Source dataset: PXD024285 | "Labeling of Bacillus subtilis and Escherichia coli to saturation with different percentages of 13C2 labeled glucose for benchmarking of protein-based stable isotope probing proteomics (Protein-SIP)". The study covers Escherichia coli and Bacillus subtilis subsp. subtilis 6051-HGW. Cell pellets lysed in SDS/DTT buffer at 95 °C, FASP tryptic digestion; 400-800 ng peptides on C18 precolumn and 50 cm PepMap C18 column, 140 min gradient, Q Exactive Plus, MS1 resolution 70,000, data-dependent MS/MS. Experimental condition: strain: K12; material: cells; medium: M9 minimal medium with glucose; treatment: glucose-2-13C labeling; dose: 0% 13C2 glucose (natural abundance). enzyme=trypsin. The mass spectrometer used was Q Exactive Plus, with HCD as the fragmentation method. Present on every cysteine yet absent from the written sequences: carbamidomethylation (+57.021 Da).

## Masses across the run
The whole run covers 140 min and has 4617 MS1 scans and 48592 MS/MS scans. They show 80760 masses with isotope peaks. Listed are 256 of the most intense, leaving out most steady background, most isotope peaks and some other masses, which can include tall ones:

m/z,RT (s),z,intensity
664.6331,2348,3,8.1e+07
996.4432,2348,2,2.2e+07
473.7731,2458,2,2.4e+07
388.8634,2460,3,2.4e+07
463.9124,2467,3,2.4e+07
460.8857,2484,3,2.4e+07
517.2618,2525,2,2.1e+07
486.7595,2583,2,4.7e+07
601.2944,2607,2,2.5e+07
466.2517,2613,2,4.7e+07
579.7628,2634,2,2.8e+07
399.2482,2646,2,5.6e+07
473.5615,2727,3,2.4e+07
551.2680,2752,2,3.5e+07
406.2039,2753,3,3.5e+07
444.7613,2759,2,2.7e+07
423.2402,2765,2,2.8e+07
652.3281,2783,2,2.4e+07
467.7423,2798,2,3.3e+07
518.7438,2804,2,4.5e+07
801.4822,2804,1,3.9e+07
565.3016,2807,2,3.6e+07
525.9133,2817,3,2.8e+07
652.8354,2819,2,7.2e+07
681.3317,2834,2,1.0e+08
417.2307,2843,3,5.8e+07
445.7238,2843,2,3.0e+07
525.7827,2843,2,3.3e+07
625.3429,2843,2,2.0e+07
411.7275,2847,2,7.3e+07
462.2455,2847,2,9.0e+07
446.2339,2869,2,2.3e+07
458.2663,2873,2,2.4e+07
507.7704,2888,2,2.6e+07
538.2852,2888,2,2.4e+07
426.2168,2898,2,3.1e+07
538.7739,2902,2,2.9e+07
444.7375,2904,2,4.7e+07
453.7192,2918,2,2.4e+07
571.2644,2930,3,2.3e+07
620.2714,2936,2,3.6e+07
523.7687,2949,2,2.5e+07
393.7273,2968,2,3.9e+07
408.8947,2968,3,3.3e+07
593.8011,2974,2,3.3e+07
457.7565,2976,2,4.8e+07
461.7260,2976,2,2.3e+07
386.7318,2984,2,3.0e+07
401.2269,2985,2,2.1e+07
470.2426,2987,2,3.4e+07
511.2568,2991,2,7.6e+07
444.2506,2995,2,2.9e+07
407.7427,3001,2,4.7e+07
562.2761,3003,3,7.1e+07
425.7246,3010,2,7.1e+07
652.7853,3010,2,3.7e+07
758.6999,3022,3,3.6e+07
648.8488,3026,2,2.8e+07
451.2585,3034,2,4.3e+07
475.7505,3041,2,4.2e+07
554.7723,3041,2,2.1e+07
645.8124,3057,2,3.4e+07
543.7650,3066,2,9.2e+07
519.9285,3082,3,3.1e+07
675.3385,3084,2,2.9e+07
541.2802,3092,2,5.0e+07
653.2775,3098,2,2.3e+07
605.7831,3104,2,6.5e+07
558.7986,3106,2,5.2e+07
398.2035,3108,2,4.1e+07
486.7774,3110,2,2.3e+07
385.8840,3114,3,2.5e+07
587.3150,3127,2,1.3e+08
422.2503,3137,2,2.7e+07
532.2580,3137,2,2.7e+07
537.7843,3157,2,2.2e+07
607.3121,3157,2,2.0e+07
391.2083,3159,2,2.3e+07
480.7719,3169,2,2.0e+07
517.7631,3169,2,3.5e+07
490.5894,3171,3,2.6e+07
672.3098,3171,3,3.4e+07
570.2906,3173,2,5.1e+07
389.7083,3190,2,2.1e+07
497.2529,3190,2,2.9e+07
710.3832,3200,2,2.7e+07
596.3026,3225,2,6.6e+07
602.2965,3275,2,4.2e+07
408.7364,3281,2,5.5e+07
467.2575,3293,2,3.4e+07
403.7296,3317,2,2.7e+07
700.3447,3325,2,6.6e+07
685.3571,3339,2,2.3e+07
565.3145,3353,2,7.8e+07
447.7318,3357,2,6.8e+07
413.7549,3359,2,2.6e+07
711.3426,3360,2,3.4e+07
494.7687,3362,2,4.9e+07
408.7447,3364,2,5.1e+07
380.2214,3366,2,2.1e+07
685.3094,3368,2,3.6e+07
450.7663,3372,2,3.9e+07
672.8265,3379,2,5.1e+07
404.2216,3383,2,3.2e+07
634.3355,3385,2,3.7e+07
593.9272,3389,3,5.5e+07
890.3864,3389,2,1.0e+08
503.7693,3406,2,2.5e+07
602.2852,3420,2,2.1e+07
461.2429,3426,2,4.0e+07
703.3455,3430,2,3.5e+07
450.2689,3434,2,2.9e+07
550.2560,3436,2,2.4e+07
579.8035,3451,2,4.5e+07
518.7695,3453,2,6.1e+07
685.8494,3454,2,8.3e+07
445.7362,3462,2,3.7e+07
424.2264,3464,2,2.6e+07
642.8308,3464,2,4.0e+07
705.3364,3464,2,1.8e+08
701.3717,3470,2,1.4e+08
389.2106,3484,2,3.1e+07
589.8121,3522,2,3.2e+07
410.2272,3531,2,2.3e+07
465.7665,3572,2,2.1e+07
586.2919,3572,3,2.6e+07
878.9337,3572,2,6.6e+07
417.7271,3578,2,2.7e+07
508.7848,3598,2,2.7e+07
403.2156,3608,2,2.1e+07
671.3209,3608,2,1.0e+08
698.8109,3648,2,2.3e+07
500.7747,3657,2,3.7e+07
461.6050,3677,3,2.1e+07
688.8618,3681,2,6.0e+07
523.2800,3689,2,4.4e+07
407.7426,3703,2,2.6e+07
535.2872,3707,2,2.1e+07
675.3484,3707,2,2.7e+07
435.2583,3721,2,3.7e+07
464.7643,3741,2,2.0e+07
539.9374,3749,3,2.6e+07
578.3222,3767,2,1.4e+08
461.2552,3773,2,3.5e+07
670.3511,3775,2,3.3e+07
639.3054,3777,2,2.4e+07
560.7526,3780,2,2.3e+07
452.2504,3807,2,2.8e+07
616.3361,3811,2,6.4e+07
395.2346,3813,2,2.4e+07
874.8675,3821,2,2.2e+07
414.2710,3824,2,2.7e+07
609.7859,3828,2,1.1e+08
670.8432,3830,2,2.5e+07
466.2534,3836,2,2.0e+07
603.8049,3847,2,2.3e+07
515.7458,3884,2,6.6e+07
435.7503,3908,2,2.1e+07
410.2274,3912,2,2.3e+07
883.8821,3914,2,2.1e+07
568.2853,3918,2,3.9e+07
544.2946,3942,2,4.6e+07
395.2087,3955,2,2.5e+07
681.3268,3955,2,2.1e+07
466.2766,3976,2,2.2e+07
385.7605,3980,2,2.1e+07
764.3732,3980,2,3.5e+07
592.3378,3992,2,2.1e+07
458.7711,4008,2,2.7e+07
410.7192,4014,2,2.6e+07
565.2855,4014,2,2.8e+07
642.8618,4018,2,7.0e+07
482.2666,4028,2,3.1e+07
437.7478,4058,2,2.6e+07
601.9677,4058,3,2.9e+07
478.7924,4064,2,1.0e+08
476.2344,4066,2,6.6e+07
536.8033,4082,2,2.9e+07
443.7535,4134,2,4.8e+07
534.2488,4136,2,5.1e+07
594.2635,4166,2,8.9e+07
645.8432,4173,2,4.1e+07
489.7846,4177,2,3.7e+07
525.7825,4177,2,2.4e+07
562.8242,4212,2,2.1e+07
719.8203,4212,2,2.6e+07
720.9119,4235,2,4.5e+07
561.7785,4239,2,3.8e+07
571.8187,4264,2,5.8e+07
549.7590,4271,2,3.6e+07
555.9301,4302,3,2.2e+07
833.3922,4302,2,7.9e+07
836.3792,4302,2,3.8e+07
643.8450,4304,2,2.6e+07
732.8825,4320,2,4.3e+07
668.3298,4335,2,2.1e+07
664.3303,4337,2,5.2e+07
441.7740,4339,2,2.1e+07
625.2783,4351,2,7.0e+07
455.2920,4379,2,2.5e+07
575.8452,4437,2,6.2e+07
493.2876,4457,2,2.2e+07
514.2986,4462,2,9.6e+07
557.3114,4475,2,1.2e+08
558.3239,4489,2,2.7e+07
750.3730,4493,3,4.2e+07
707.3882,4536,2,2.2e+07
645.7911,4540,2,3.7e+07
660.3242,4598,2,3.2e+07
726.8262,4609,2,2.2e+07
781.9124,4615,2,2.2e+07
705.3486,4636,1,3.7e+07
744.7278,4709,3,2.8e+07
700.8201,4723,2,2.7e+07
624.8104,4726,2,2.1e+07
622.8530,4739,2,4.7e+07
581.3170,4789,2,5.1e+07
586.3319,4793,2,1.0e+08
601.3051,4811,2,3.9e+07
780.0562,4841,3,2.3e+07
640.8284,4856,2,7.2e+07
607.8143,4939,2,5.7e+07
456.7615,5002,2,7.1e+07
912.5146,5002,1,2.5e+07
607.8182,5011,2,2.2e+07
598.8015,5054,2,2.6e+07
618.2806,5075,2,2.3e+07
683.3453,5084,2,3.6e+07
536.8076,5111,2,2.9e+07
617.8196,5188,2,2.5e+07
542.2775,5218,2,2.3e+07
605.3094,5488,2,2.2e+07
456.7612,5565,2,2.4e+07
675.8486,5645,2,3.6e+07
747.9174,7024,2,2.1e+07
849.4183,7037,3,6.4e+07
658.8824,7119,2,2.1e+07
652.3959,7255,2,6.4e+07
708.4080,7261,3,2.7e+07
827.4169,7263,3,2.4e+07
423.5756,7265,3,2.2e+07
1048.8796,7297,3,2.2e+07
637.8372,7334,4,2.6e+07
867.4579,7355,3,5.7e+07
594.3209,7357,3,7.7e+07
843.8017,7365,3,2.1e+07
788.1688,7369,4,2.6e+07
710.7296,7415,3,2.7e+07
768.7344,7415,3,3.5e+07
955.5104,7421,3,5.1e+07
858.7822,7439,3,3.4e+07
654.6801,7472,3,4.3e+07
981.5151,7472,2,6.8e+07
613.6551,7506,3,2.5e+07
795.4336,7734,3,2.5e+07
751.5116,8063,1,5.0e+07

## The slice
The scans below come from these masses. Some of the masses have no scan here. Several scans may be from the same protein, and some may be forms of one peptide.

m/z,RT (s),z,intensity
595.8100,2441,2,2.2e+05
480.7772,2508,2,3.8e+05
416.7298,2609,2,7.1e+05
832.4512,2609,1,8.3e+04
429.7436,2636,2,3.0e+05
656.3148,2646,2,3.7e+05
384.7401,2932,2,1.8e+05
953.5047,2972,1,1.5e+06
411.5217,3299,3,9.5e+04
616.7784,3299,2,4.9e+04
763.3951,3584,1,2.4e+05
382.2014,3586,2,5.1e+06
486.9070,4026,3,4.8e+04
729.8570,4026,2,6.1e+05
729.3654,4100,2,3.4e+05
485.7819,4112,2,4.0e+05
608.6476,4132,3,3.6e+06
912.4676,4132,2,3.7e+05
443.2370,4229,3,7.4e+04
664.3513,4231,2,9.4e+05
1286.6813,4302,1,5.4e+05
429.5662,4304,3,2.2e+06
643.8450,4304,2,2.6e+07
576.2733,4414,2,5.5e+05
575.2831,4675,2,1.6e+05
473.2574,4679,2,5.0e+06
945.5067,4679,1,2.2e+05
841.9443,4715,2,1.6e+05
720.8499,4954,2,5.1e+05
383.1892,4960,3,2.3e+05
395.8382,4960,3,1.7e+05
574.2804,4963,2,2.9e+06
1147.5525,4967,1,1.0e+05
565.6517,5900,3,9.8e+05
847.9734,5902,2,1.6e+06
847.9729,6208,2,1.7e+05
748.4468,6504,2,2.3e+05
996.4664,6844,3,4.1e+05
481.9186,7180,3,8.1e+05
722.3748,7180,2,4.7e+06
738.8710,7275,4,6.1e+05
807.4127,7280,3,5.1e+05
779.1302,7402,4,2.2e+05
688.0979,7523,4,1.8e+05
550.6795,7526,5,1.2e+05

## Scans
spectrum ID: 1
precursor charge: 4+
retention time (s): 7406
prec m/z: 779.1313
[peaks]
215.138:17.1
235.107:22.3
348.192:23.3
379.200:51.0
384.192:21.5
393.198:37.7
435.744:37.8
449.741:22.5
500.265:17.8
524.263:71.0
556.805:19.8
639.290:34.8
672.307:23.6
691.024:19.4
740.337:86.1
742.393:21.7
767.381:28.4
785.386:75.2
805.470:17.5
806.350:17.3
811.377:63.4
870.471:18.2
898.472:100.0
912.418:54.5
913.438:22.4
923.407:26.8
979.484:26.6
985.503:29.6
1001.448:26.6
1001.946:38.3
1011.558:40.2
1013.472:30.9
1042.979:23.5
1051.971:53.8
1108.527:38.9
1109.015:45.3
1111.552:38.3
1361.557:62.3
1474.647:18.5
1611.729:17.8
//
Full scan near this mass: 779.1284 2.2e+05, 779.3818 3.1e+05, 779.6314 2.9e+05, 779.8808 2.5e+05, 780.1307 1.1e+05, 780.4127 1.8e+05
Peptide candidates:
- ESGRNQLIITGVYAHIGCMTTATDAFMR, 99%
Peak labels:
215.138	int. IT
235.107	int. YA
384.192	b7-H2O++
393.198	b7++
449.741	b8++
524.263	y4
556.805	b10++
639.290	y5
672.307	b6
740.337	y6
767.381	b7-H2O
785.386	b7
806.350	y14++
811.377	y7
898.472	b8
912.418	y8
923.407	y16++
985.503	b18++
1001.448	y18++
1001.946	y18++ iso1
1011.558	b9
1013.472	y9
1042.979	y19-H2O++
1051.971	y19++
1108.527	y20++
1361.557	y12
1474.647	y13
1611.729	y14

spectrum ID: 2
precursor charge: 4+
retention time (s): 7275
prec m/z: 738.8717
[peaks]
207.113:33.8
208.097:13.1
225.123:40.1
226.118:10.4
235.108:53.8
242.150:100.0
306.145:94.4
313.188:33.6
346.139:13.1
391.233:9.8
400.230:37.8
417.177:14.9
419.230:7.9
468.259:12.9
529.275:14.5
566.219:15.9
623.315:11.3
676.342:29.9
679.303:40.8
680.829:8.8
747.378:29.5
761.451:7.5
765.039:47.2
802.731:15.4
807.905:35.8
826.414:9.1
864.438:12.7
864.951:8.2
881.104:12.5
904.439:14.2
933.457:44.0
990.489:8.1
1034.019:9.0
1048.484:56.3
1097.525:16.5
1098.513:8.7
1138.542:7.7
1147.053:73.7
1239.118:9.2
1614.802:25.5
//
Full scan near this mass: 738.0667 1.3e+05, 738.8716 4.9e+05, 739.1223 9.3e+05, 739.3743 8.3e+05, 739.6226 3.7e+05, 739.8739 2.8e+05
Peptide candidates:
- LQAYALPESHDIPQNKVDWAFEPQR, 99%
Peak labels:
207.113	int. AY-CO
225.123	b2-NH3
226.118	int. PQ
235.108	int. AY
242.150	b2
306.145	int. AYA
313.188	b3
400.230	y3
419.230	int. AYAL
468.259	int. PQNK
529.275	y4
566.219	int. PESHD
676.342	y5
679.303	int. PESHDI
747.378	y6
765.039	y19+++
802.731	y20+++
807.905	y13++
826.414	y21+++
864.438	y14++
904.439	y23+++
933.457	y7
990.489	y16++
1048.484	y8
1138.542	y19-NH3++
1147.053	y19++
1239.118	y21++
1614.802	y13

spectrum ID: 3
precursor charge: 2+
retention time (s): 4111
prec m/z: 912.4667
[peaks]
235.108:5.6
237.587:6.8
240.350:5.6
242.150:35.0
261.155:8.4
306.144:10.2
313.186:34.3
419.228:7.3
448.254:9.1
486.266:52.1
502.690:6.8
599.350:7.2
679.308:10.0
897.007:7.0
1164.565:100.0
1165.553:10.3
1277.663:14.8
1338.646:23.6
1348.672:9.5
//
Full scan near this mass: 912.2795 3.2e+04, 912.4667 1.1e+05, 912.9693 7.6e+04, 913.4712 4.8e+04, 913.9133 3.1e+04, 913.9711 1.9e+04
Relative to scan 2, this peptide measures about 1128.54 Da lighter. Shared peaks include that scan's b2 and b3. Moved by the same mass: that scan's y13 to 486.266 (y4 here).
Peptide candidates:
- LQAYALPESHDIPQNK, 99%
Peak labels:
235.108	int. AY
242.150	b2
261.155	y2
306.144	int. AYA
313.186	b3
419.228	int. AYAL
486.266	y4
599.350	y5
679.308	int. PESHDI
1164.565	y10
1277.663	y11
1348.672	y12

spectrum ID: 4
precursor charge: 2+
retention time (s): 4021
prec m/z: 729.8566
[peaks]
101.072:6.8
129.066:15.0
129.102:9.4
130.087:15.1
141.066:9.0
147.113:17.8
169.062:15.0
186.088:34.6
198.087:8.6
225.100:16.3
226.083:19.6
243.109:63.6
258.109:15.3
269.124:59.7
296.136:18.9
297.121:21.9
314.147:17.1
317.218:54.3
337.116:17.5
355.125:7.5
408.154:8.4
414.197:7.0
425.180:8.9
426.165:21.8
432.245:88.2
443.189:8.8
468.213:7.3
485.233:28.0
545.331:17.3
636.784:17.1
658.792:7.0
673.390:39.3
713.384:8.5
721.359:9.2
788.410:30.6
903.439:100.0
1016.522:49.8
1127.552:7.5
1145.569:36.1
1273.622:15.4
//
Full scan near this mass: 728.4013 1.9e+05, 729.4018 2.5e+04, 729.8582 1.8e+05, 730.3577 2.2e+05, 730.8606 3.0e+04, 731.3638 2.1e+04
Peptide candidates:
- ANGAEIDDGAIN(+0.98)GIK, 98%
Peak labels:
101.072	int. GA-CO
129.066	int. GA
129.102	y1-H2O
130.087	y1-NH3
147.113	y1
169.062	b2-NH3
186.088	b2
225.100	b3-H2O
226.083	b3-NH3
243.109	b3
258.109	int. GAE
296.136	b4-H2O
297.121	b4-NH3
314.147	b4
317.218	y3
425.180	b5-H2O
426.165	b5-NH3
432.245	y4
443.189	b5
545.331	y5
673.390	y7
788.410	y8
903.439	y9
1016.522	y10
1127.552	y11-H2O
1145.569	y11
1273.622	y13

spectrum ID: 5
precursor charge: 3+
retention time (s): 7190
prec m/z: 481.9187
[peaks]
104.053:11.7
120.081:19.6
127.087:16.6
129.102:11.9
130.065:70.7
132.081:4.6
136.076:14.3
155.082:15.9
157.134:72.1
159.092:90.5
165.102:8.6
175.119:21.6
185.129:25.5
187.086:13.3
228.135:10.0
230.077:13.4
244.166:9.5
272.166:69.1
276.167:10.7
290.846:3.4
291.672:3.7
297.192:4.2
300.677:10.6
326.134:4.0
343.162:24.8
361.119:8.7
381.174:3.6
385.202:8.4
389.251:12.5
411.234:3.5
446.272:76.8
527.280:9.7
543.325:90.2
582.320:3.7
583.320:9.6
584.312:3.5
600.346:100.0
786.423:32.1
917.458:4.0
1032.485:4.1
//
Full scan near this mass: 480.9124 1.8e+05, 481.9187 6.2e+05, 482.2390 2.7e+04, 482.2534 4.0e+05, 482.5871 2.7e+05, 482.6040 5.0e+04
Peptide candidates:
- ALLNDMWGPGLTR, 99%
Peak labels:
104.053	imm. M
127.087	int. GP-CO
155.082	int. GP
157.134	a2
159.092	imm. W
175.119	y1
185.129	b2
228.135	int. LN
230.077	int. ND
272.166	y5++
276.167	y2
291.672	y6-H2O++
300.677	y6++
343.162	int. LND
361.119	int. NDM
385.202	y7-NH3++
389.251	y3
446.272	y4
527.280	b5
543.325	y5
583.320	y6-NH3
600.346	y6
786.423	y7
917.458	y8
1032.485	y9

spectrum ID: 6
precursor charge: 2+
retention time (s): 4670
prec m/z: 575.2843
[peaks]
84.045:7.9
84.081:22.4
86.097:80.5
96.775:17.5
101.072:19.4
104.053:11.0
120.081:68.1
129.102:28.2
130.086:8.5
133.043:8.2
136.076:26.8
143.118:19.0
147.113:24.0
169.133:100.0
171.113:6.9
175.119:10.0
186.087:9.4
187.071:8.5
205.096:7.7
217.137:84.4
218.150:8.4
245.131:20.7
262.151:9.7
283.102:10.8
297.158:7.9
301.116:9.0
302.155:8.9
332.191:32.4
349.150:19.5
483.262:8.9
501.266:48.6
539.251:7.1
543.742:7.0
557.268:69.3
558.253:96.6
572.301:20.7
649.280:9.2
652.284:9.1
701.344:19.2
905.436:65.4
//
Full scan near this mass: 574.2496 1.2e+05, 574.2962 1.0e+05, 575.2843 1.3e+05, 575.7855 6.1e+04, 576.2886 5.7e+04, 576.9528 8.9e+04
Peptide candidates:
- LMGFEAPGEAK, 99%
Peak labels:
84.045	imm. E-H2O
84.081	imm. K-NH3
86.097	imm. L/I
104.053	imm. M
120.081	imm. F
129.102	y1-H2O
130.086	y1-NH3
147.113	y1
187.071	int. GE
205.096	int. GF
217.137	a2
218.150	y2
245.131	b2
302.155	b3
483.262	y5-H2O
501.266	y5
572.301	y6
701.344	y7
905.436	y9

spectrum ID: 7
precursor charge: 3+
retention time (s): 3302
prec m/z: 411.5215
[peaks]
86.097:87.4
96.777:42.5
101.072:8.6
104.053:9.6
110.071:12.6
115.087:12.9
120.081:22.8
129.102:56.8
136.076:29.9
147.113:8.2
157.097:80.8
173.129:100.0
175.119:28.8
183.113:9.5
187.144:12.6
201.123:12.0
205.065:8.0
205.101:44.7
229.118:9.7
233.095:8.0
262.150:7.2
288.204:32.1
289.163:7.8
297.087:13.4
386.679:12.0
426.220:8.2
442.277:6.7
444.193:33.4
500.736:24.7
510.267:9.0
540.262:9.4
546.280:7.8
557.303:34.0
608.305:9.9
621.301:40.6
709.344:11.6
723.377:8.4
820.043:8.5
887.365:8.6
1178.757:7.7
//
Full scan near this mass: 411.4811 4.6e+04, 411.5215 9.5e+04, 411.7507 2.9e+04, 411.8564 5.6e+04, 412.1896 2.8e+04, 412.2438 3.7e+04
Peptide candidates:
- TMLDTMNHGGR, 99%
Peak labels:
86.097	imm. L/I
104.053	imm. M
110.071	imm. H
175.119	y1
205.101	a2
233.095	b2
289.163	y3
386.679	y7++
426.220	y4
444.193	y8++
500.736	y9++
540.262	y5

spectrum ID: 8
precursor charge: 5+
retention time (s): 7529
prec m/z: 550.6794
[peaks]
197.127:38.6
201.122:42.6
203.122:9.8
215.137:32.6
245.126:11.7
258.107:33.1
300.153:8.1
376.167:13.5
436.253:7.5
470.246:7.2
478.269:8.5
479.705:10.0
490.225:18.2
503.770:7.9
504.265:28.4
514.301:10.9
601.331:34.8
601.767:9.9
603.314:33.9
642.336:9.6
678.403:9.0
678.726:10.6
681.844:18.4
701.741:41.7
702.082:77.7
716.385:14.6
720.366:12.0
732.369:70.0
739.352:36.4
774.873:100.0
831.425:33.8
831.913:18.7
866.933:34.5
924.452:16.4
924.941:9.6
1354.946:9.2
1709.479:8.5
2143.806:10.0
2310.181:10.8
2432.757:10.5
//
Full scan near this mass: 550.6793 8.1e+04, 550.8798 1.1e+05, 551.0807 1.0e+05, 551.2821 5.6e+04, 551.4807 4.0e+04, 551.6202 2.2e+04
Peptide candidates:
- DIKPFMVADALADFSRDEHLMSLK, 90%
Peak labels:
201.122	a2
245.126	int. PF
258.107	int. ADA
300.153	int. DAL
376.167	int. PFM
436.253	b4-H2O
478.269	y4
504.265	int. KPFM
601.331	b5
681.844	y11++
732.369	b6
739.352	y12++
774.873	y13++
831.425	y14++
866.933	y15++
924.452	y16++

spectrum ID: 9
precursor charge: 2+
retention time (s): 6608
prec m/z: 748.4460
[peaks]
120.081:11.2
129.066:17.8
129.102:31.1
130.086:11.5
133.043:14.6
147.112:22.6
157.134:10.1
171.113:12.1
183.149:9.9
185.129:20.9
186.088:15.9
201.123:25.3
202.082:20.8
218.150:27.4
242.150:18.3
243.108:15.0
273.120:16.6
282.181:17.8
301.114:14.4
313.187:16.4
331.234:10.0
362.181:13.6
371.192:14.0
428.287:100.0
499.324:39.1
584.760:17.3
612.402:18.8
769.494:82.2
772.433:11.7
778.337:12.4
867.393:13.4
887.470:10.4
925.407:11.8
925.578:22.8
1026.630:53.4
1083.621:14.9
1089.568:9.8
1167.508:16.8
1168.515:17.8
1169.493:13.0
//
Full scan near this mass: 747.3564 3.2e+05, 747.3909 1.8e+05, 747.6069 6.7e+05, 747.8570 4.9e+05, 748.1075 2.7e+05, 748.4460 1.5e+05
Peptide candidates:
- LAADVTGVPTLLVAR, 90%
Peak labels:
157.134	a2
185.129	b2
371.192	b4
769.494	y7
925.578	y9
1026.630	y10
Probably co-isolated: GANFDKYAGQDIVSNASCTTNCLAPLAK, charge 4, m/z 747.36; its peaks: b2 129.066, y1 147.112, y2 218.150, b3 243.108, y3 331.234, y4 428.287, y5 499.324, y7 772.433, b11 1167.508

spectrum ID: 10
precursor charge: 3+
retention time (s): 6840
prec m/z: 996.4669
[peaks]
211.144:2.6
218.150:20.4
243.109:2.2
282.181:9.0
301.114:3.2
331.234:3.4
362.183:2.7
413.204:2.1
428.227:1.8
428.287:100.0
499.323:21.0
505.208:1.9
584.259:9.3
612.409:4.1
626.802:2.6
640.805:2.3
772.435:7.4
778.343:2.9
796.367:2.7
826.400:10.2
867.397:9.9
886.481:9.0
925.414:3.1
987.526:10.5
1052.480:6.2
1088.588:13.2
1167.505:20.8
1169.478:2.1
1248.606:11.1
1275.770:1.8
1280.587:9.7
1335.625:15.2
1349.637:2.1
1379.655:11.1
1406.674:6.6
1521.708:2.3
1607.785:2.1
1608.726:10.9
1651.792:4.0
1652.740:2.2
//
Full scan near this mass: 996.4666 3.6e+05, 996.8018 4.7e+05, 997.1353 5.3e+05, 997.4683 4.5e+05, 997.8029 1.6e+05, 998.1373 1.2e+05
Peptide candidates: not identified

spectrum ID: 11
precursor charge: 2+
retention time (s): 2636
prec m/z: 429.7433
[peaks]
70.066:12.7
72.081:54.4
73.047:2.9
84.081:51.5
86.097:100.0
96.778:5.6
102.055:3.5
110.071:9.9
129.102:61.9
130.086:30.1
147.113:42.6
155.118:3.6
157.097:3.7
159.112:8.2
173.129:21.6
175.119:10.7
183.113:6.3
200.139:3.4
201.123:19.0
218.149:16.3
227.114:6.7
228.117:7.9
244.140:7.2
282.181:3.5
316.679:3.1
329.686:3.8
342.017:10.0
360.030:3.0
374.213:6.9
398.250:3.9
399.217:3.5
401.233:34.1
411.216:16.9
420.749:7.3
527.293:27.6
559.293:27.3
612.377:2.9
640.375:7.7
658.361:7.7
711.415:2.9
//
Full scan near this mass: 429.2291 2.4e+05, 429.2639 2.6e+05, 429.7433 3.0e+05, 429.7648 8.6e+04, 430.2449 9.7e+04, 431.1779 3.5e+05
Peptide candidates:
- LSVGQAQR, 95%
Peak labels:
72.081	imm. V
86.097	imm. L/I
173.129	a2
175.119	y1
183.113	b2-H2O
201.123	b2
282.181	b3-H2O
329.686	y6++
374.213	y3
559.293	y5
658.361	y6

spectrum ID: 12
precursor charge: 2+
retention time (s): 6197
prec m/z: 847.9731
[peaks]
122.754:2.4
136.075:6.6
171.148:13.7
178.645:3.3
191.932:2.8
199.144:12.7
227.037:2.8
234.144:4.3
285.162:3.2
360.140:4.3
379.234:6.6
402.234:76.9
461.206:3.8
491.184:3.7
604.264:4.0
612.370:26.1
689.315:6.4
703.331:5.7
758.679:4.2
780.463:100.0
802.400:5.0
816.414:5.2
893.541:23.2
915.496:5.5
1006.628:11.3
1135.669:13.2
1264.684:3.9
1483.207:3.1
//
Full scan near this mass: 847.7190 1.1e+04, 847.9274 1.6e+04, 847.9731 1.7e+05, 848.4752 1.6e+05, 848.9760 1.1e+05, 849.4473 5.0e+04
Peptide candidates:
- VVMTEELLPAPIPASK, 99%
Peak labels:
171.148	a2
199.144	b2
234.144	y2
360.140	int. TEE
379.234	int. LPAP
402.234	y4
461.206	int. VMTE
612.370	y6
689.315	b6
780.463	y8
802.400	b7
893.541	y9
1006.628	y10
1135.669	y11

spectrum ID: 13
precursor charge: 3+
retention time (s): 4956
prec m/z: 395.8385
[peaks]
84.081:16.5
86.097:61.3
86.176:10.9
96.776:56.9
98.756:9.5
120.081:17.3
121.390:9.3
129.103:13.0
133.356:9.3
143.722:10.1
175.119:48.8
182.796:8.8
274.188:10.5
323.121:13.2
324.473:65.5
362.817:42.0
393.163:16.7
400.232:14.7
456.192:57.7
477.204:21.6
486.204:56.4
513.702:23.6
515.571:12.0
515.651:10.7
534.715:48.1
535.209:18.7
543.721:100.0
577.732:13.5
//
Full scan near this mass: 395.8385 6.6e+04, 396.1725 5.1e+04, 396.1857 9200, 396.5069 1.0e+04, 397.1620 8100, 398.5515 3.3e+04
Peptide candidates:
- VDWAFEPQR and a calcium ion in place of two protons (+37.947 Da), position not fixed by the fragments, 90%
Peak labels:
120.081	imm. F
175.119	y1
324.473	y7+++
362.817	y8+++
393.163	y6++
400.232	y3
477.204	y7-H2O++
486.204	y7++
534.715	y8-H2O++
535.209	y8-NH3++
543.721	y8++

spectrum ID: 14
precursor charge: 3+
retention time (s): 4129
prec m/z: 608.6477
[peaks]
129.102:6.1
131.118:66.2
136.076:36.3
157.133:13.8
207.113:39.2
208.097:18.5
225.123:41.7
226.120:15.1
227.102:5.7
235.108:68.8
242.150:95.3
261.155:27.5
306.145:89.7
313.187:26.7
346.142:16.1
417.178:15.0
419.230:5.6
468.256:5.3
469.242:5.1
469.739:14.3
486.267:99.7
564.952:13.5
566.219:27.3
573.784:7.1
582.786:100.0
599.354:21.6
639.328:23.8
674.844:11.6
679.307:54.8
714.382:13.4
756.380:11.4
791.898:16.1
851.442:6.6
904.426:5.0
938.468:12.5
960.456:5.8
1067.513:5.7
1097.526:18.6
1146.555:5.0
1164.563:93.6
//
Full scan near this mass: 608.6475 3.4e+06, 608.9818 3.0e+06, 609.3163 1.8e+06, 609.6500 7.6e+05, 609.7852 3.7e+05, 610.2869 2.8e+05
Same neutral mass as scan 3, at another charge and at about the same time. The peaks in common include that scan's b2, b3, y2, y4, y5 and y10.
Peptide candidates:
- LQAYALPESHDIPQNK, 99%
Peak labels:
129.102	y1-H2O
136.076	imm. Y
207.113	int. AY-CO
225.123	b2-NH3
226.120	int. PQ
227.102	int. PE
235.108	int. AY
242.150	b2
261.155	y2
306.145	int. AYA
313.187	b3
419.230	int. AYAL
468.256	y4-H2O
469.242	y4-NH3
469.739	y8++
486.267	y4
566.219	int. PESHD
573.784	y10-H2O++
582.786	y10++
599.354	y5
639.328	y11++
674.844	y12++
679.307	int. PESHDI
714.382	y6
756.380	y13++
791.898	y14++
851.442	y7
938.468	y8
1067.513	y9
1146.555	y10-H2O
1164.563	y10

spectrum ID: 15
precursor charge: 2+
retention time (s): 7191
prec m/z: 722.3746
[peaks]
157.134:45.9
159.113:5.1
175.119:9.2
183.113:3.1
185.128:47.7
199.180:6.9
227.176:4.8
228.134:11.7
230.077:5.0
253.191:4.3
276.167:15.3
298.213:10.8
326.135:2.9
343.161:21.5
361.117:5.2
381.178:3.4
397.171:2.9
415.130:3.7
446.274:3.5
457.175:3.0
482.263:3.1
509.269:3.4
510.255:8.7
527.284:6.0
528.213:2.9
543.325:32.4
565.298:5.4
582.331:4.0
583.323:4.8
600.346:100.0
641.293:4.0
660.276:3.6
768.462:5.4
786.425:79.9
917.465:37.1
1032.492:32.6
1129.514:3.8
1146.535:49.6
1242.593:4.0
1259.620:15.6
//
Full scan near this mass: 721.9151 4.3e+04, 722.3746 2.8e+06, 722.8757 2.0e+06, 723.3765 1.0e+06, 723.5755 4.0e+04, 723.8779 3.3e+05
The same neutral mass as scan 5, in a different charge state and at about the same time. The peaks in common include scan 5's y1, y2, y4, y5, y6, y7, y8 and y9.
Peptide candidates:
- ALLNDMWGPGLTR, 99%
Peak labels:
157.134	a2
175.119	y1
185.128	b2
199.180	int. LL-CO
227.176	int. LL
228.134	int. LN
230.077	int. ND
276.167	y2
298.213	b3
343.161	int. LND
361.117	int. NDM
446.274	y4
509.269	b5-H2O
510.255	b5-NH3
527.284	b5
543.325	y5
582.331	y6-H2O
583.323	y6-NH3
600.346	y6
641.293	b6-NH3
786.425	y7
917.465	y8
1032.492	y9
1129.514	y10-NH3
1146.535	y10
1242.593	y11-NH3
1259.620	y11

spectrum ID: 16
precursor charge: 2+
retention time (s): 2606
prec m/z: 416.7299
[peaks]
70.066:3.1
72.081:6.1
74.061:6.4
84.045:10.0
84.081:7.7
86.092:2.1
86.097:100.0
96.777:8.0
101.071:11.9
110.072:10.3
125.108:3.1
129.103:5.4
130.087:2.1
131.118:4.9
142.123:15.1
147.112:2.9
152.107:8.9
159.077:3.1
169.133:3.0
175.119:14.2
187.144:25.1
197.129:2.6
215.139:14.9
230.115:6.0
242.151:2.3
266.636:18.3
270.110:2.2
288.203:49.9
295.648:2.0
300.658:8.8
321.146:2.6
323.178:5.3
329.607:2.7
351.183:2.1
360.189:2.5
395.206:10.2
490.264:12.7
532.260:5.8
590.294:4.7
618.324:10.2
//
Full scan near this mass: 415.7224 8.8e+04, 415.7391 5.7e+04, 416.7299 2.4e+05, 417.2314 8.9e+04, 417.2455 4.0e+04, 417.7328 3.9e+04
Peptide candidates:
- LTQSDIR, 99%
Peak labels:
74.061	imm. T
84.045	imm. Q-NH3
86.097	imm. L/I
101.071	imm. Q
175.119	y1
187.144	a2
197.129	b2-H2O
215.139	b2
230.115	int. TQ
288.203	y2
300.658	y5-H2O++
351.183	y6-H2O++
360.189	y6++
490.264	y4
618.324	y5

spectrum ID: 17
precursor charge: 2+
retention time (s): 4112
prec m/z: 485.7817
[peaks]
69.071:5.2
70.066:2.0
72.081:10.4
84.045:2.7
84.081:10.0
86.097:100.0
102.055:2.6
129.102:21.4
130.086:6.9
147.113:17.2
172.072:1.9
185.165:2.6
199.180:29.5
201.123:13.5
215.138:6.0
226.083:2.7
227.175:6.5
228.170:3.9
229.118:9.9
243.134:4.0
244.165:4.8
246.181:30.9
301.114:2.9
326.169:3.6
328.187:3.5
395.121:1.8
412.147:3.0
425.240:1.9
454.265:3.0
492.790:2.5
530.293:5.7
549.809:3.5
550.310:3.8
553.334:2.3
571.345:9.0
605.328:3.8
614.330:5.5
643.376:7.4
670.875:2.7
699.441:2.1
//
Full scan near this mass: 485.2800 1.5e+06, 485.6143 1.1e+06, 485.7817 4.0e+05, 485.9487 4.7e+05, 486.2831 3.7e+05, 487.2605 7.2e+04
Peptide candidates:
- DLVIGTGAPK, 99%
Peak labels:
70.066	imm. P
72.081	imm. V
84.081	imm. K-NH3
86.097	imm. L/I
129.102	y1-H2O
130.086	y1-NH3
147.113	y1
201.123	a2
229.118	b2
244.165	y2
328.187	b3
530.293	y6
643.376	y7

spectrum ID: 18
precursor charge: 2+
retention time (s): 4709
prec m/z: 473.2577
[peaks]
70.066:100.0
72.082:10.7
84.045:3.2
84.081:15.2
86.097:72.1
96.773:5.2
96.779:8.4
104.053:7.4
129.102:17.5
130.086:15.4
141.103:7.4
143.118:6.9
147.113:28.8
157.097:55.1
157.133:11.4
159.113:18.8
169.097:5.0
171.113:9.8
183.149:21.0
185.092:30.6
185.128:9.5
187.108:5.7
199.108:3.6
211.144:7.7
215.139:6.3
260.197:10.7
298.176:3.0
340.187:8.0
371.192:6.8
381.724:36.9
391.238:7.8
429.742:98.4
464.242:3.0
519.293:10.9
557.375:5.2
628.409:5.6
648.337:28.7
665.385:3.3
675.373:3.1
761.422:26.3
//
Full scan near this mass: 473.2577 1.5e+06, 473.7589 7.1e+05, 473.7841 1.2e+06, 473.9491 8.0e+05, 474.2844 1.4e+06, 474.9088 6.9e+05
Peptide candidates:
- SPLEQMLK, 99%
Peak labels:
70.066	imm. P
84.045	imm. E-H2O
84.081	imm. K-NH3
86.097	imm. L/I
104.053	imm. M
129.102	y1-H2O
130.086	y1-NH3
147.113	y1
157.097	a2
183.149	int. PL-CO
185.092	b2
211.144	int. PL
260.197	y2
298.176	b3
340.187	int. PLE
371.192	int. LEQ
391.238	y3
429.742	y7++
519.293	y4
648.337	y5
761.422	y6

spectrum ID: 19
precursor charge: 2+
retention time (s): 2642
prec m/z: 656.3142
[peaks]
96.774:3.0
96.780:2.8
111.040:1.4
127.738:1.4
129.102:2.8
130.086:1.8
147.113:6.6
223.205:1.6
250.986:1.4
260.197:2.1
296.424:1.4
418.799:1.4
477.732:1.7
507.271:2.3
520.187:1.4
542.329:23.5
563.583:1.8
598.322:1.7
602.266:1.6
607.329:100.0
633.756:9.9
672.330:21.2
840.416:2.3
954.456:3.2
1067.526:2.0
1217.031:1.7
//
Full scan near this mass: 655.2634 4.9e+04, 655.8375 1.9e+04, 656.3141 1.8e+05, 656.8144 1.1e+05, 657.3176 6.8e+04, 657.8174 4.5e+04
Peptide candidates: unidentified

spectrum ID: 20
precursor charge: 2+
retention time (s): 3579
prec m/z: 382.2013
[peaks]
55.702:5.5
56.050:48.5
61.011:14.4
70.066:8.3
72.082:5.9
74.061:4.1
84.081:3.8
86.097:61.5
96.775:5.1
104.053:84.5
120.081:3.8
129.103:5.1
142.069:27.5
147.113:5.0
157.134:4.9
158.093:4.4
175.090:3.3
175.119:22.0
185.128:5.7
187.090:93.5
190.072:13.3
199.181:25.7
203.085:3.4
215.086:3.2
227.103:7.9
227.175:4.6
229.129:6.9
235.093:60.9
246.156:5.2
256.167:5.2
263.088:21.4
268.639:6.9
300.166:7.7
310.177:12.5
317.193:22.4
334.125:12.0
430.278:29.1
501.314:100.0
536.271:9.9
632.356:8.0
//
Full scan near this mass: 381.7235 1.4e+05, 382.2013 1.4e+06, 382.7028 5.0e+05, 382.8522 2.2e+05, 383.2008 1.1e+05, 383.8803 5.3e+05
Peptide candidates:
- MMALAAR, 99%
Peak labels:
86.097	imm. L/I
104.053	imm. M
157.134	int. AL-CO
158.093	y1-NH3
175.090	int. MA-CO
175.119	y1
185.128	int. AL
203.085	int. MA
229.129	y2-NH3
235.093	a2
246.156	y2
256.167	int. ALA
263.088	b2
300.166	y3-NH3
317.193	y3
334.125	b3
430.278	y4
501.314	y5
632.356	y6

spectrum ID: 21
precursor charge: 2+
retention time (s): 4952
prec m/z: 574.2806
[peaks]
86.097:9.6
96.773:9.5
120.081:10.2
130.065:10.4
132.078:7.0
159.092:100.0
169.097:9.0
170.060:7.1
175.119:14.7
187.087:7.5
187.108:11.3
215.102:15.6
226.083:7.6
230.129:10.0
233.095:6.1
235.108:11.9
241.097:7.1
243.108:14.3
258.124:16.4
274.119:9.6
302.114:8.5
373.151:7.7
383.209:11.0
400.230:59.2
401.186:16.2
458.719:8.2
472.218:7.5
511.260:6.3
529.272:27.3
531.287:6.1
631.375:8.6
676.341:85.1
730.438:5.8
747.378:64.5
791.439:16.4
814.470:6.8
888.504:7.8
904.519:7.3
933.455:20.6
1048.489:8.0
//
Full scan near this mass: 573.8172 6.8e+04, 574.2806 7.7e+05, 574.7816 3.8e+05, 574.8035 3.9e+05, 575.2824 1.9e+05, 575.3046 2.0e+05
Against scan 2, this peptide measures about 1804.91 Da lighter. Shared peaks include scan 2's y3, y4, y5, y6, y7 and y8.
Peptide candidates:
- VDWAFEPQR, 99%
Peak labels:
120.081	imm. F
159.092	imm. W
175.119	y1
187.108	a2
215.102	b2
230.129	int. WA-CO
258.124	int. WA
274.119	int. DW-CO
302.114	int. DW
373.151	int. DWA
400.230	y3
401.186	b3
458.719	y7-NH3++
472.218	b4
511.260	y4-H2O
529.272	y4
676.341	y5
747.378	y6
933.455	y7
1048.489	y8

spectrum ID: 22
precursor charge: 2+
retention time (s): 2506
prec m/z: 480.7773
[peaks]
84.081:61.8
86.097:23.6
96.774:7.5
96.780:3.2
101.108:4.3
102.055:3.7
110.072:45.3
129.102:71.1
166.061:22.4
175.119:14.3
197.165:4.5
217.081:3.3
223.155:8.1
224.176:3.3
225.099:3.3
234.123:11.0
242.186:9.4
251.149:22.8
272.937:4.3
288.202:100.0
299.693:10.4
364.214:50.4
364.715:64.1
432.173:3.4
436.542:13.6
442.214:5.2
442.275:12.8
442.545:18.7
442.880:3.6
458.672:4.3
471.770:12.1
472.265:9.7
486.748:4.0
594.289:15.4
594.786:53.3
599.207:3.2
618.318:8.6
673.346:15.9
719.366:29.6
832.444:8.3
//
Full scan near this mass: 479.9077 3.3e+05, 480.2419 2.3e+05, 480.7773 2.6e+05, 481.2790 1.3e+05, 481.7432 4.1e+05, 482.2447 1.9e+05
Relative to scan 16, the neutral mass is about 128.09 Da heavier. Shared peaks include scan 16's y1, y2 and y5.
Peptide candidates:
- KLTQSDIR, 99%
Peak labels:
84.081	imm. K-NH3
86.097	imm. L/I
101.108	a1
175.119	y1
224.176	b2-H2O
242.186	b2
288.202	y2
432.173	int. TQSD
471.770	prec-H2O++
472.265	prec-NH3++
618.318	y5
673.346	b6
719.366	y6
832.444	y7

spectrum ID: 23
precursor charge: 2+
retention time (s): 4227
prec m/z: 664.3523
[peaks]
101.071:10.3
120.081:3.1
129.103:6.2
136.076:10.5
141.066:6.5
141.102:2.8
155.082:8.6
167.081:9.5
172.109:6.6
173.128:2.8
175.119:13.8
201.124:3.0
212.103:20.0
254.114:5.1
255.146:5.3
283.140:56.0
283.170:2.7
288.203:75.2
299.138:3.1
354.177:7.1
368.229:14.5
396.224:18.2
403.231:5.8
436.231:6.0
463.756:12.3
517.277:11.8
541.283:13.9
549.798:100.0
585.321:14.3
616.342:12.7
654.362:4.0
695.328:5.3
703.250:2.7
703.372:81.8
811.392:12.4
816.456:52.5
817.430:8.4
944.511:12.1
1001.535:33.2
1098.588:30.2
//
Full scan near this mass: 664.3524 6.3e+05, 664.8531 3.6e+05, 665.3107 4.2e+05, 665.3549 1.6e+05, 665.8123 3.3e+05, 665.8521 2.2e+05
Peptide candidates:
- ASAPGQISVNDLR, 99%
Peak labels:
101.071	imm. Q
141.066	b2-H2O
155.082	int. PG
173.128	int. IS-CO
175.119	y1
201.124	int. IS
212.103	b3-H2O
283.140	int. PGQ
288.203	y2
354.177	int. APGQ
396.224	int. PGQI
403.231	y3
463.756	y8-H2O++
517.277	y4
541.283	y10-NH3++
549.798	y10++
585.321	y11++
616.342	y5
695.328	b8-NH3
703.372	y6
816.456	y7
944.511	y8
1001.535	y9
1098.588	y10

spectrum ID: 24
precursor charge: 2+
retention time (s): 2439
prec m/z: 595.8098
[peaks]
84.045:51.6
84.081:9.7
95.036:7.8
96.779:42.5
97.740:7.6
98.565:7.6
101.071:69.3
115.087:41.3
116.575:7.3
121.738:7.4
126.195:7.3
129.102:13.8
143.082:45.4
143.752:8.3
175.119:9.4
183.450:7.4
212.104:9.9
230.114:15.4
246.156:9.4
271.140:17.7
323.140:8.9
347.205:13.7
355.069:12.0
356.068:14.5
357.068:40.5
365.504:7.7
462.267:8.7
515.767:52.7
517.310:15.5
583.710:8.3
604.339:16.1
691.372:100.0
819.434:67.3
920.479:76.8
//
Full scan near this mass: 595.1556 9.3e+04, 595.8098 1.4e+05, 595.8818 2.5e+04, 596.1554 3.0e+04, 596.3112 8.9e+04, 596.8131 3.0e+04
Peptide candidates:
- AAQTQSSGLTAR, 99%
Peak labels:
84.045	imm. Q-NH3
101.071	imm. Q
115.087	a2
143.082	b2
175.119	y1
212.104	int. QT-H2O
230.114	int. QT
246.156	y2
271.140	b3
347.205	y3
515.767	y10-H2O++
517.310	y5
604.339	y6
691.372	y7
819.434	y8
920.479	y9

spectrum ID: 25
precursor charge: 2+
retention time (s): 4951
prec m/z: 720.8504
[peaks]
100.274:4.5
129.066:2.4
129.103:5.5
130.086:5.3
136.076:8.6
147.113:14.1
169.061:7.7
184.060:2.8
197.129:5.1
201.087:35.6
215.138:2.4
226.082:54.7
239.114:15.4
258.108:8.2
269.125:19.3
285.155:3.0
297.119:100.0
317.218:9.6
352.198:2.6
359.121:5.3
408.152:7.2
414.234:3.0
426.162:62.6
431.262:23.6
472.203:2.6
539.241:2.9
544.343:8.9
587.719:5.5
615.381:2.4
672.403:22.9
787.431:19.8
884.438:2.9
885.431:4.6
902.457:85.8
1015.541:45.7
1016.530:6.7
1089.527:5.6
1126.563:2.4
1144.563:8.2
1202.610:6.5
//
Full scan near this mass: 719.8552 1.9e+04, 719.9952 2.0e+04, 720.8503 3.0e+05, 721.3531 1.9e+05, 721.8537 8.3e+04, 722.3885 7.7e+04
Peptide candidates:
- AN(-17.03)GAEIDDGAINGIK, 75%
Peak labels:
129.066	int. GA
129.103	y1-H2O
130.086	y1-NH3
147.113	y1
169.061	b2
201.087	int. AE
226.082	b3
258.108	int. GAE
269.125	a4
285.155	int. ING
297.119	b4
317.218	y3
359.121	int. DDGA
408.152	b5-H2O
414.234	y4-NH3
426.162	b5
431.262	y4
539.241	b6
544.343	y5
615.381	y6
672.403	y7
787.431	y8
884.438	y9-H2O
885.431	y9-NH3
902.457	y9
1015.541	y10
1126.563	y11-H2O

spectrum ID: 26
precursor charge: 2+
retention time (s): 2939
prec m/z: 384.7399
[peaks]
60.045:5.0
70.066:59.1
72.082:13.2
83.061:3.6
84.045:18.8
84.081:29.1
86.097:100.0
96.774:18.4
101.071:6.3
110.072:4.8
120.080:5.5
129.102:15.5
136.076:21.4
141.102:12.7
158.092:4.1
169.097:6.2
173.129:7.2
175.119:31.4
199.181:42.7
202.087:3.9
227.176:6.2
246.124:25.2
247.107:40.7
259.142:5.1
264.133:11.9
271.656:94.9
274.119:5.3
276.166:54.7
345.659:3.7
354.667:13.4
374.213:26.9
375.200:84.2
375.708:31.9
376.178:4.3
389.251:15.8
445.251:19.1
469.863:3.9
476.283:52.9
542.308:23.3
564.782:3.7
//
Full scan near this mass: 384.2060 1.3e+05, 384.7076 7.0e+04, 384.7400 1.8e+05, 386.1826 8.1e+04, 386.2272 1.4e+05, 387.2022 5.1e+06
Peptide candidates:
- ILPAGAAR, 65%
Peak labels:
70.066	imm. P
86.097	imm. L/I
141.102	int. PA-CO
158.092	y1-NH3
169.097	int. PA
175.119	y1
199.181	a2
227.176	b2
271.656	y6++
374.213	y4
445.251	y5
542.308	y6

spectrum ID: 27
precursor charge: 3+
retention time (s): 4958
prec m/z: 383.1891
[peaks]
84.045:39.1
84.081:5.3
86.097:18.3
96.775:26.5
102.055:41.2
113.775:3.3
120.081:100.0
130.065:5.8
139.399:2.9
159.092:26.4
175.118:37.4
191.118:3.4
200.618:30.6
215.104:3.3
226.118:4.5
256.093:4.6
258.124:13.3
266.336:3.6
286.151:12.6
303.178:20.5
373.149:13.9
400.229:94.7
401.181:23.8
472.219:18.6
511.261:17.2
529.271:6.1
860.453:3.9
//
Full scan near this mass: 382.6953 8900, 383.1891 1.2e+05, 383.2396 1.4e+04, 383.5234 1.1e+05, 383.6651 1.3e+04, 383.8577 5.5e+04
Same neutral mass as scan 21, in a different charge state and at about the same time. Shared peaks include scan 21's b2, b3, b4, y1, y3 and y4.
Peptide candidates:
- VDWAFEPQR, 99%
Peak labels:
84.045	imm. E-H2O
102.055	imm. E
120.081	imm. F
159.092	imm. W
175.118	y1
200.618	y3++
215.104	b2
226.118	int. PQ
258.124	int. WA
286.151	y2-NH3
303.178	y2
373.149	int. DWA
400.229	y3
401.181	b3
472.219	b4
511.261	y4-H2O
529.271	y4

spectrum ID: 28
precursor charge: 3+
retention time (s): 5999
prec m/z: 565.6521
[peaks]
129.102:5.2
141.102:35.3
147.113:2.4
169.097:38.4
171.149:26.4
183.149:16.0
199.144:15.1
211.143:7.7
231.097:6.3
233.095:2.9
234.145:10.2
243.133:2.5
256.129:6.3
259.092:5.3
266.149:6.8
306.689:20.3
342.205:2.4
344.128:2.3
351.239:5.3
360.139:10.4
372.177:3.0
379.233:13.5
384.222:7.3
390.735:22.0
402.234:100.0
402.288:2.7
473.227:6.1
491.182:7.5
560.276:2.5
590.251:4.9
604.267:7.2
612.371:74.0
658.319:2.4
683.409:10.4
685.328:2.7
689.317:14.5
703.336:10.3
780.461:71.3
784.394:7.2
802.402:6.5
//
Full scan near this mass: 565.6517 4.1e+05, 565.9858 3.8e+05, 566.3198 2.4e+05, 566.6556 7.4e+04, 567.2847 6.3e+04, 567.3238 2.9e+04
Same neutral mass as scan 12, at another charge, but 3 min earlier. Shared peaks include that scan's b2, b6, b7, y2, y4, y6 and y8.
Peptide candidates:
- VVMTEELLPAPIPASK, 99%
Peak labels:
129.102	y1-H2O
141.102	int. PA-CO
147.113	y1
169.097	int. PA
171.149	a2
183.149	int. LP-CO
199.144	b2
211.143	int. LP
231.097	int. TE
233.095	int. MT
234.145	y2
243.133	int. EL
256.129	int. PAS
259.092	int. EE
266.149	int. PAP
306.689	y6++
342.205	y7++
360.139	int. TEE
372.177	int. EEL
379.233	int. LPAP
384.222	y4-H2O
390.735	y8++
402.234	y4
473.227	int. TEEL
491.182	int. MTEE
560.276	b5
612.371	y6
683.409	y7
689.317	b6
780.461	y8
784.394	b7-H2O
802.402	b7

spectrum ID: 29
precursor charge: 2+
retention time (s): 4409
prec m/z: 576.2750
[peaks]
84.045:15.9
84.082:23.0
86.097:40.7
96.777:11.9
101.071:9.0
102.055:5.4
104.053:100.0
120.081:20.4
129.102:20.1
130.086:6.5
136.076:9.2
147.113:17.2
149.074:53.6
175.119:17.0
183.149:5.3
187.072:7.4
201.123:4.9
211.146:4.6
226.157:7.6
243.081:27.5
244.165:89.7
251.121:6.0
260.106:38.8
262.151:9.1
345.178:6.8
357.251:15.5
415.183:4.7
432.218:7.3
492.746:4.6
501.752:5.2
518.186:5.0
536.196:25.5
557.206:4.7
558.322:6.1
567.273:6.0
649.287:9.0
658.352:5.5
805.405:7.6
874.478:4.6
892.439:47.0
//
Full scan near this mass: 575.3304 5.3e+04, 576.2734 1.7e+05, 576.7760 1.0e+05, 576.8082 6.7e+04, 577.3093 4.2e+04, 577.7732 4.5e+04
Peptide candidates:
- MQSFDADIPK, 99%
Peak labels:
84.045	imm. Q-NH3
84.082	imm. K-NH3
86.097	imm. L/I
101.071	imm. Q
104.053	imm. M
120.081	imm. F
129.102	y1-H2O
130.086	y1-NH3
147.113	y1
183.149	int. IP-CO
187.072	int. DA
211.146	int. IP
226.157	y2-H2O
243.081	b2-NH3
244.165	y2
260.106	b2
357.251	y3
415.183	int. DADI
501.752	y9-H2O++
567.273	prec-H2O++
658.352	y6
805.405	y7
892.439	y8

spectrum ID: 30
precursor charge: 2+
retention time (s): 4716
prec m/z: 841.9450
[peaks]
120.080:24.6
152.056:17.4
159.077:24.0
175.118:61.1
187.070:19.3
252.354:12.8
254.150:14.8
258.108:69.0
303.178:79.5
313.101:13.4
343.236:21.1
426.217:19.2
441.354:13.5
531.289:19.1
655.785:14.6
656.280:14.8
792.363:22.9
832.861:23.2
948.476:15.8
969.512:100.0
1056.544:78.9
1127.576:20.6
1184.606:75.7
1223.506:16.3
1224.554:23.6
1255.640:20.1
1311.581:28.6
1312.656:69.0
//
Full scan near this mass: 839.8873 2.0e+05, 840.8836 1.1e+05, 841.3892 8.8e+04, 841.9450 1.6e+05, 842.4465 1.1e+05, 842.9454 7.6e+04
Peptide candidates:
- LTGVGAGASPNNLLDQR, 99%
Peak labels:
159.077	int. TG
175.118	y1
254.150	b3-H2O
303.178	y2
531.289	y4
969.512	y8
1056.544	y9
1127.576	y10
1184.606	y11
1255.640	y12
1312.656	y13

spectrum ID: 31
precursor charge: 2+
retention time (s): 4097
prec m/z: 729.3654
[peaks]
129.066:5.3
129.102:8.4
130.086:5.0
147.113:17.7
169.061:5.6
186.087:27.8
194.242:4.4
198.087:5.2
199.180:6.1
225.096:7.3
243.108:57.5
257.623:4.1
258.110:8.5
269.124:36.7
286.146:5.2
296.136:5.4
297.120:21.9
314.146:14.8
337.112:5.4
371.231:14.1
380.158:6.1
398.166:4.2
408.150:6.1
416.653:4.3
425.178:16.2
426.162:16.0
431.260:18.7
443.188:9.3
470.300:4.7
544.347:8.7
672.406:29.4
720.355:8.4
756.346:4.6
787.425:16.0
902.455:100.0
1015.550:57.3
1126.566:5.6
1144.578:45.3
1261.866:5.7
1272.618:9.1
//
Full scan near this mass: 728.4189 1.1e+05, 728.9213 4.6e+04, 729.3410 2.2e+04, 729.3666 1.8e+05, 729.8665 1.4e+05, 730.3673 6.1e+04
Compared with scan 4, this peptide measures about 0.98 Da lighter. Recurring here: that scan's b2, b3, b4, b5 and y1. Shifted by that mass: scan 4's y4 to 431.260, y5 to 544.347, y7 to 672.406, y8 to 787.425, y9 to 902.455.
Peptide candidates:
- ANGAEIDDGAINGIK, 99%
Peak labels:
129.066	int. GA
129.102	y1-H2O
130.086	y1-NH3
147.113	y1
169.061	b2-NH3
186.087	b2
225.096	b3-H2O
243.108	b3
258.110	int. GAE
296.136	b4-H2O
297.120	b4-NH3
314.146	b4
425.178	b5-H2O
426.162	b5-NH3
431.260	y4
443.188	b5
544.347	y5
672.406	y7
720.355	prec-H2O++
787.425	y8
902.455	y9
1015.550	y10
1126.566	y11-H2O
1144.578	y11

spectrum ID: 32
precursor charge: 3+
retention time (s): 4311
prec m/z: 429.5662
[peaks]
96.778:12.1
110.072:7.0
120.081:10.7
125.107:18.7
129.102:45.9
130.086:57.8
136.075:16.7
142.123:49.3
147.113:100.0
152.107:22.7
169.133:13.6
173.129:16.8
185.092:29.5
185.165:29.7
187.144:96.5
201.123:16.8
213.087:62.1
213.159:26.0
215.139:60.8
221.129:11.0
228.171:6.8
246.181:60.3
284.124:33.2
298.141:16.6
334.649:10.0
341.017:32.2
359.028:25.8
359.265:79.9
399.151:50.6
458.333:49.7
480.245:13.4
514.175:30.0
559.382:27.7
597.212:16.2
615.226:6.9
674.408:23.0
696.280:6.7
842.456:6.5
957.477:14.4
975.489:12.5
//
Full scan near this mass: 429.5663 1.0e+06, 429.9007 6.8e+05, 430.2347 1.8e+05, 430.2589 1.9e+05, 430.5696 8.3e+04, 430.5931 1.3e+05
Peptide candidates:
- LTPDADDTVLVK, 99%
Peak labels:
129.102	y1-H2O
130.086	y1-NH3
147.113	y1
173.129	int. TV-CO
185.092	int. PD-CO
185.165	int. VL-CO
187.144	a2
201.123	int. TV
213.087	int. PD
213.159	int. VL
215.139	b2
228.171	y2-H2O
246.181	y2
284.124	int. PDA
359.265	y3
399.151	int. PDAD
458.333	y4
480.245	b5-H2O
514.175	int. PDADD
559.382	y5
615.226	int. PDADDT
674.408	y6
842.456	y8-H2O

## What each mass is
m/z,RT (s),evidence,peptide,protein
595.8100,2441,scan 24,AAQTQSSGLTAR,flgK
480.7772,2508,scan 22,KLTQSDIR,manZ
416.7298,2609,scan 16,LTQSDIR,manZ
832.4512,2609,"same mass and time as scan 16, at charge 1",LTQSDIR,manZ
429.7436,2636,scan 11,LSVGQAQR,cydD
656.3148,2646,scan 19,unknown,-
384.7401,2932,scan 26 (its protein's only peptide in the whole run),ILPAGAAR (uncertain),"ycjG, if the peptide is right (rests on one peptide)"
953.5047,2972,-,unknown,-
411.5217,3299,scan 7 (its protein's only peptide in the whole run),TMLDTMNHGGR,tdh (rests on one peptide)
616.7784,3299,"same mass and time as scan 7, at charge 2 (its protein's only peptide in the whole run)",TMLDTMNHGGR,tdh (rests on one peptide)
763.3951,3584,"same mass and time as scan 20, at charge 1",MMALAAR,entB
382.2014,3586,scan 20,MMALAAR,entB
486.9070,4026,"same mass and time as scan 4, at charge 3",ANGAEIDDGAIN(+0.98)GIK,manZ
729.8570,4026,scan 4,ANGAEIDDGAIN(+0.98)GIK,manZ
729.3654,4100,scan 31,ANGAEIDDGAINGIK,manZ
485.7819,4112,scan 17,DLVIGTGAPK,aroD
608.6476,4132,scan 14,LQAYALPESHDIPQNK,entB
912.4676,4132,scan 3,LQAYALPESHDIPQNK,entB
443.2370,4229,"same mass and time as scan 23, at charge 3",ASAPGQISVNDLR,aroD
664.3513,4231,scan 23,ASAPGQISVNDLR,aroD
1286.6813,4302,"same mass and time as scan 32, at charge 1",LTPDADDTVLVK,entB
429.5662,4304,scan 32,LTPDADDTVLVK,entB
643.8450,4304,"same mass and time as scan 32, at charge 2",LTPDADDTVLVK,entB
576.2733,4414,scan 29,MQSFDADIPK,aroD
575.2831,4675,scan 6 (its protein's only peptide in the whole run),LMGFEAPGEAK,dcm (rests on one peptide)
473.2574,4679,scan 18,SPLEQMLK,entB
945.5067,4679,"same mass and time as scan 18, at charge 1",SPLEQMLK,entB
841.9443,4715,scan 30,LTGVGAGASPNNLLDQR,flgK
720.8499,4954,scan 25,AN(-17.03)GAEIDDGAINGIK (uncertain),"manZ, if the peptide is right"
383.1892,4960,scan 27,VDWAFEPQR,entB
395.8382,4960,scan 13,VDWAFEPQR with a calcium ion in place of two protons (+37.947 Da); the site is not settled,entB
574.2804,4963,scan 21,VDWAFEPQR,entB
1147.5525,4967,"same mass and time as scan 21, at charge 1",VDWAFEPQR,entB
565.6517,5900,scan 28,VVMTEELLPAPIPASK,entB
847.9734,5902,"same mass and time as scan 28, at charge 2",VVMTEELLPAPIPASK,entB
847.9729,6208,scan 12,VVMTEELLPAPIPASK,entB
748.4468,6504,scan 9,LAADVTGVPTLLVAR,aceA
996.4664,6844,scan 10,unknown,-
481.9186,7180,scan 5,ALLNDMWGPGLTR,entB
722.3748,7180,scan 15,ALLNDMWGPGLTR,entB
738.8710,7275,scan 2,LQAYALPESHDIPQNKVDWAFEPQR,entB
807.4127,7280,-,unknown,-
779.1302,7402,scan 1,ESGRNQLIITGVYAHIGCMTTATDAFMR,entB
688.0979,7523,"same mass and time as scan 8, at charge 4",DIKPFMVADALADFSRDEHLMSLK,entB
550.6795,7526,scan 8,DIKPFMVADALADFSRDEHLMSLK,entB

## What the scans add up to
- Scans 1, 2, 3, 5, 8, 12, 13, 14, 15, 18, 20, 21, 27, 28 and 32: 10 peptides of Enterobactin synthase component B (entB, P0ADI5). These scans cover residues 6-30, 89-101, 112-123, 132-191, 200-215 and 248-254 of its 285 residues.
- Scans 4, 16, 22 and 31: 3 peptides of PTS system mannose-specific EIID component (manZ, P69807). These scans cover residues 12-19 and 94-108 of its 283 residues. Scan 25 may belong here too.
- Scans 17, 23 and 29: 3 peptides of 3-dehydroquinate dehydratase (aroD, Q8X5X7). These scans cover residues 8-17, 161-170 and 231-243 of its 252 residues.
- Scans 24 and 30: 2 peptides of Flagellar hook-associated protein 1 (flgK, P33235). These scans cover residues 77-88 and 186-202 of its 547 residues.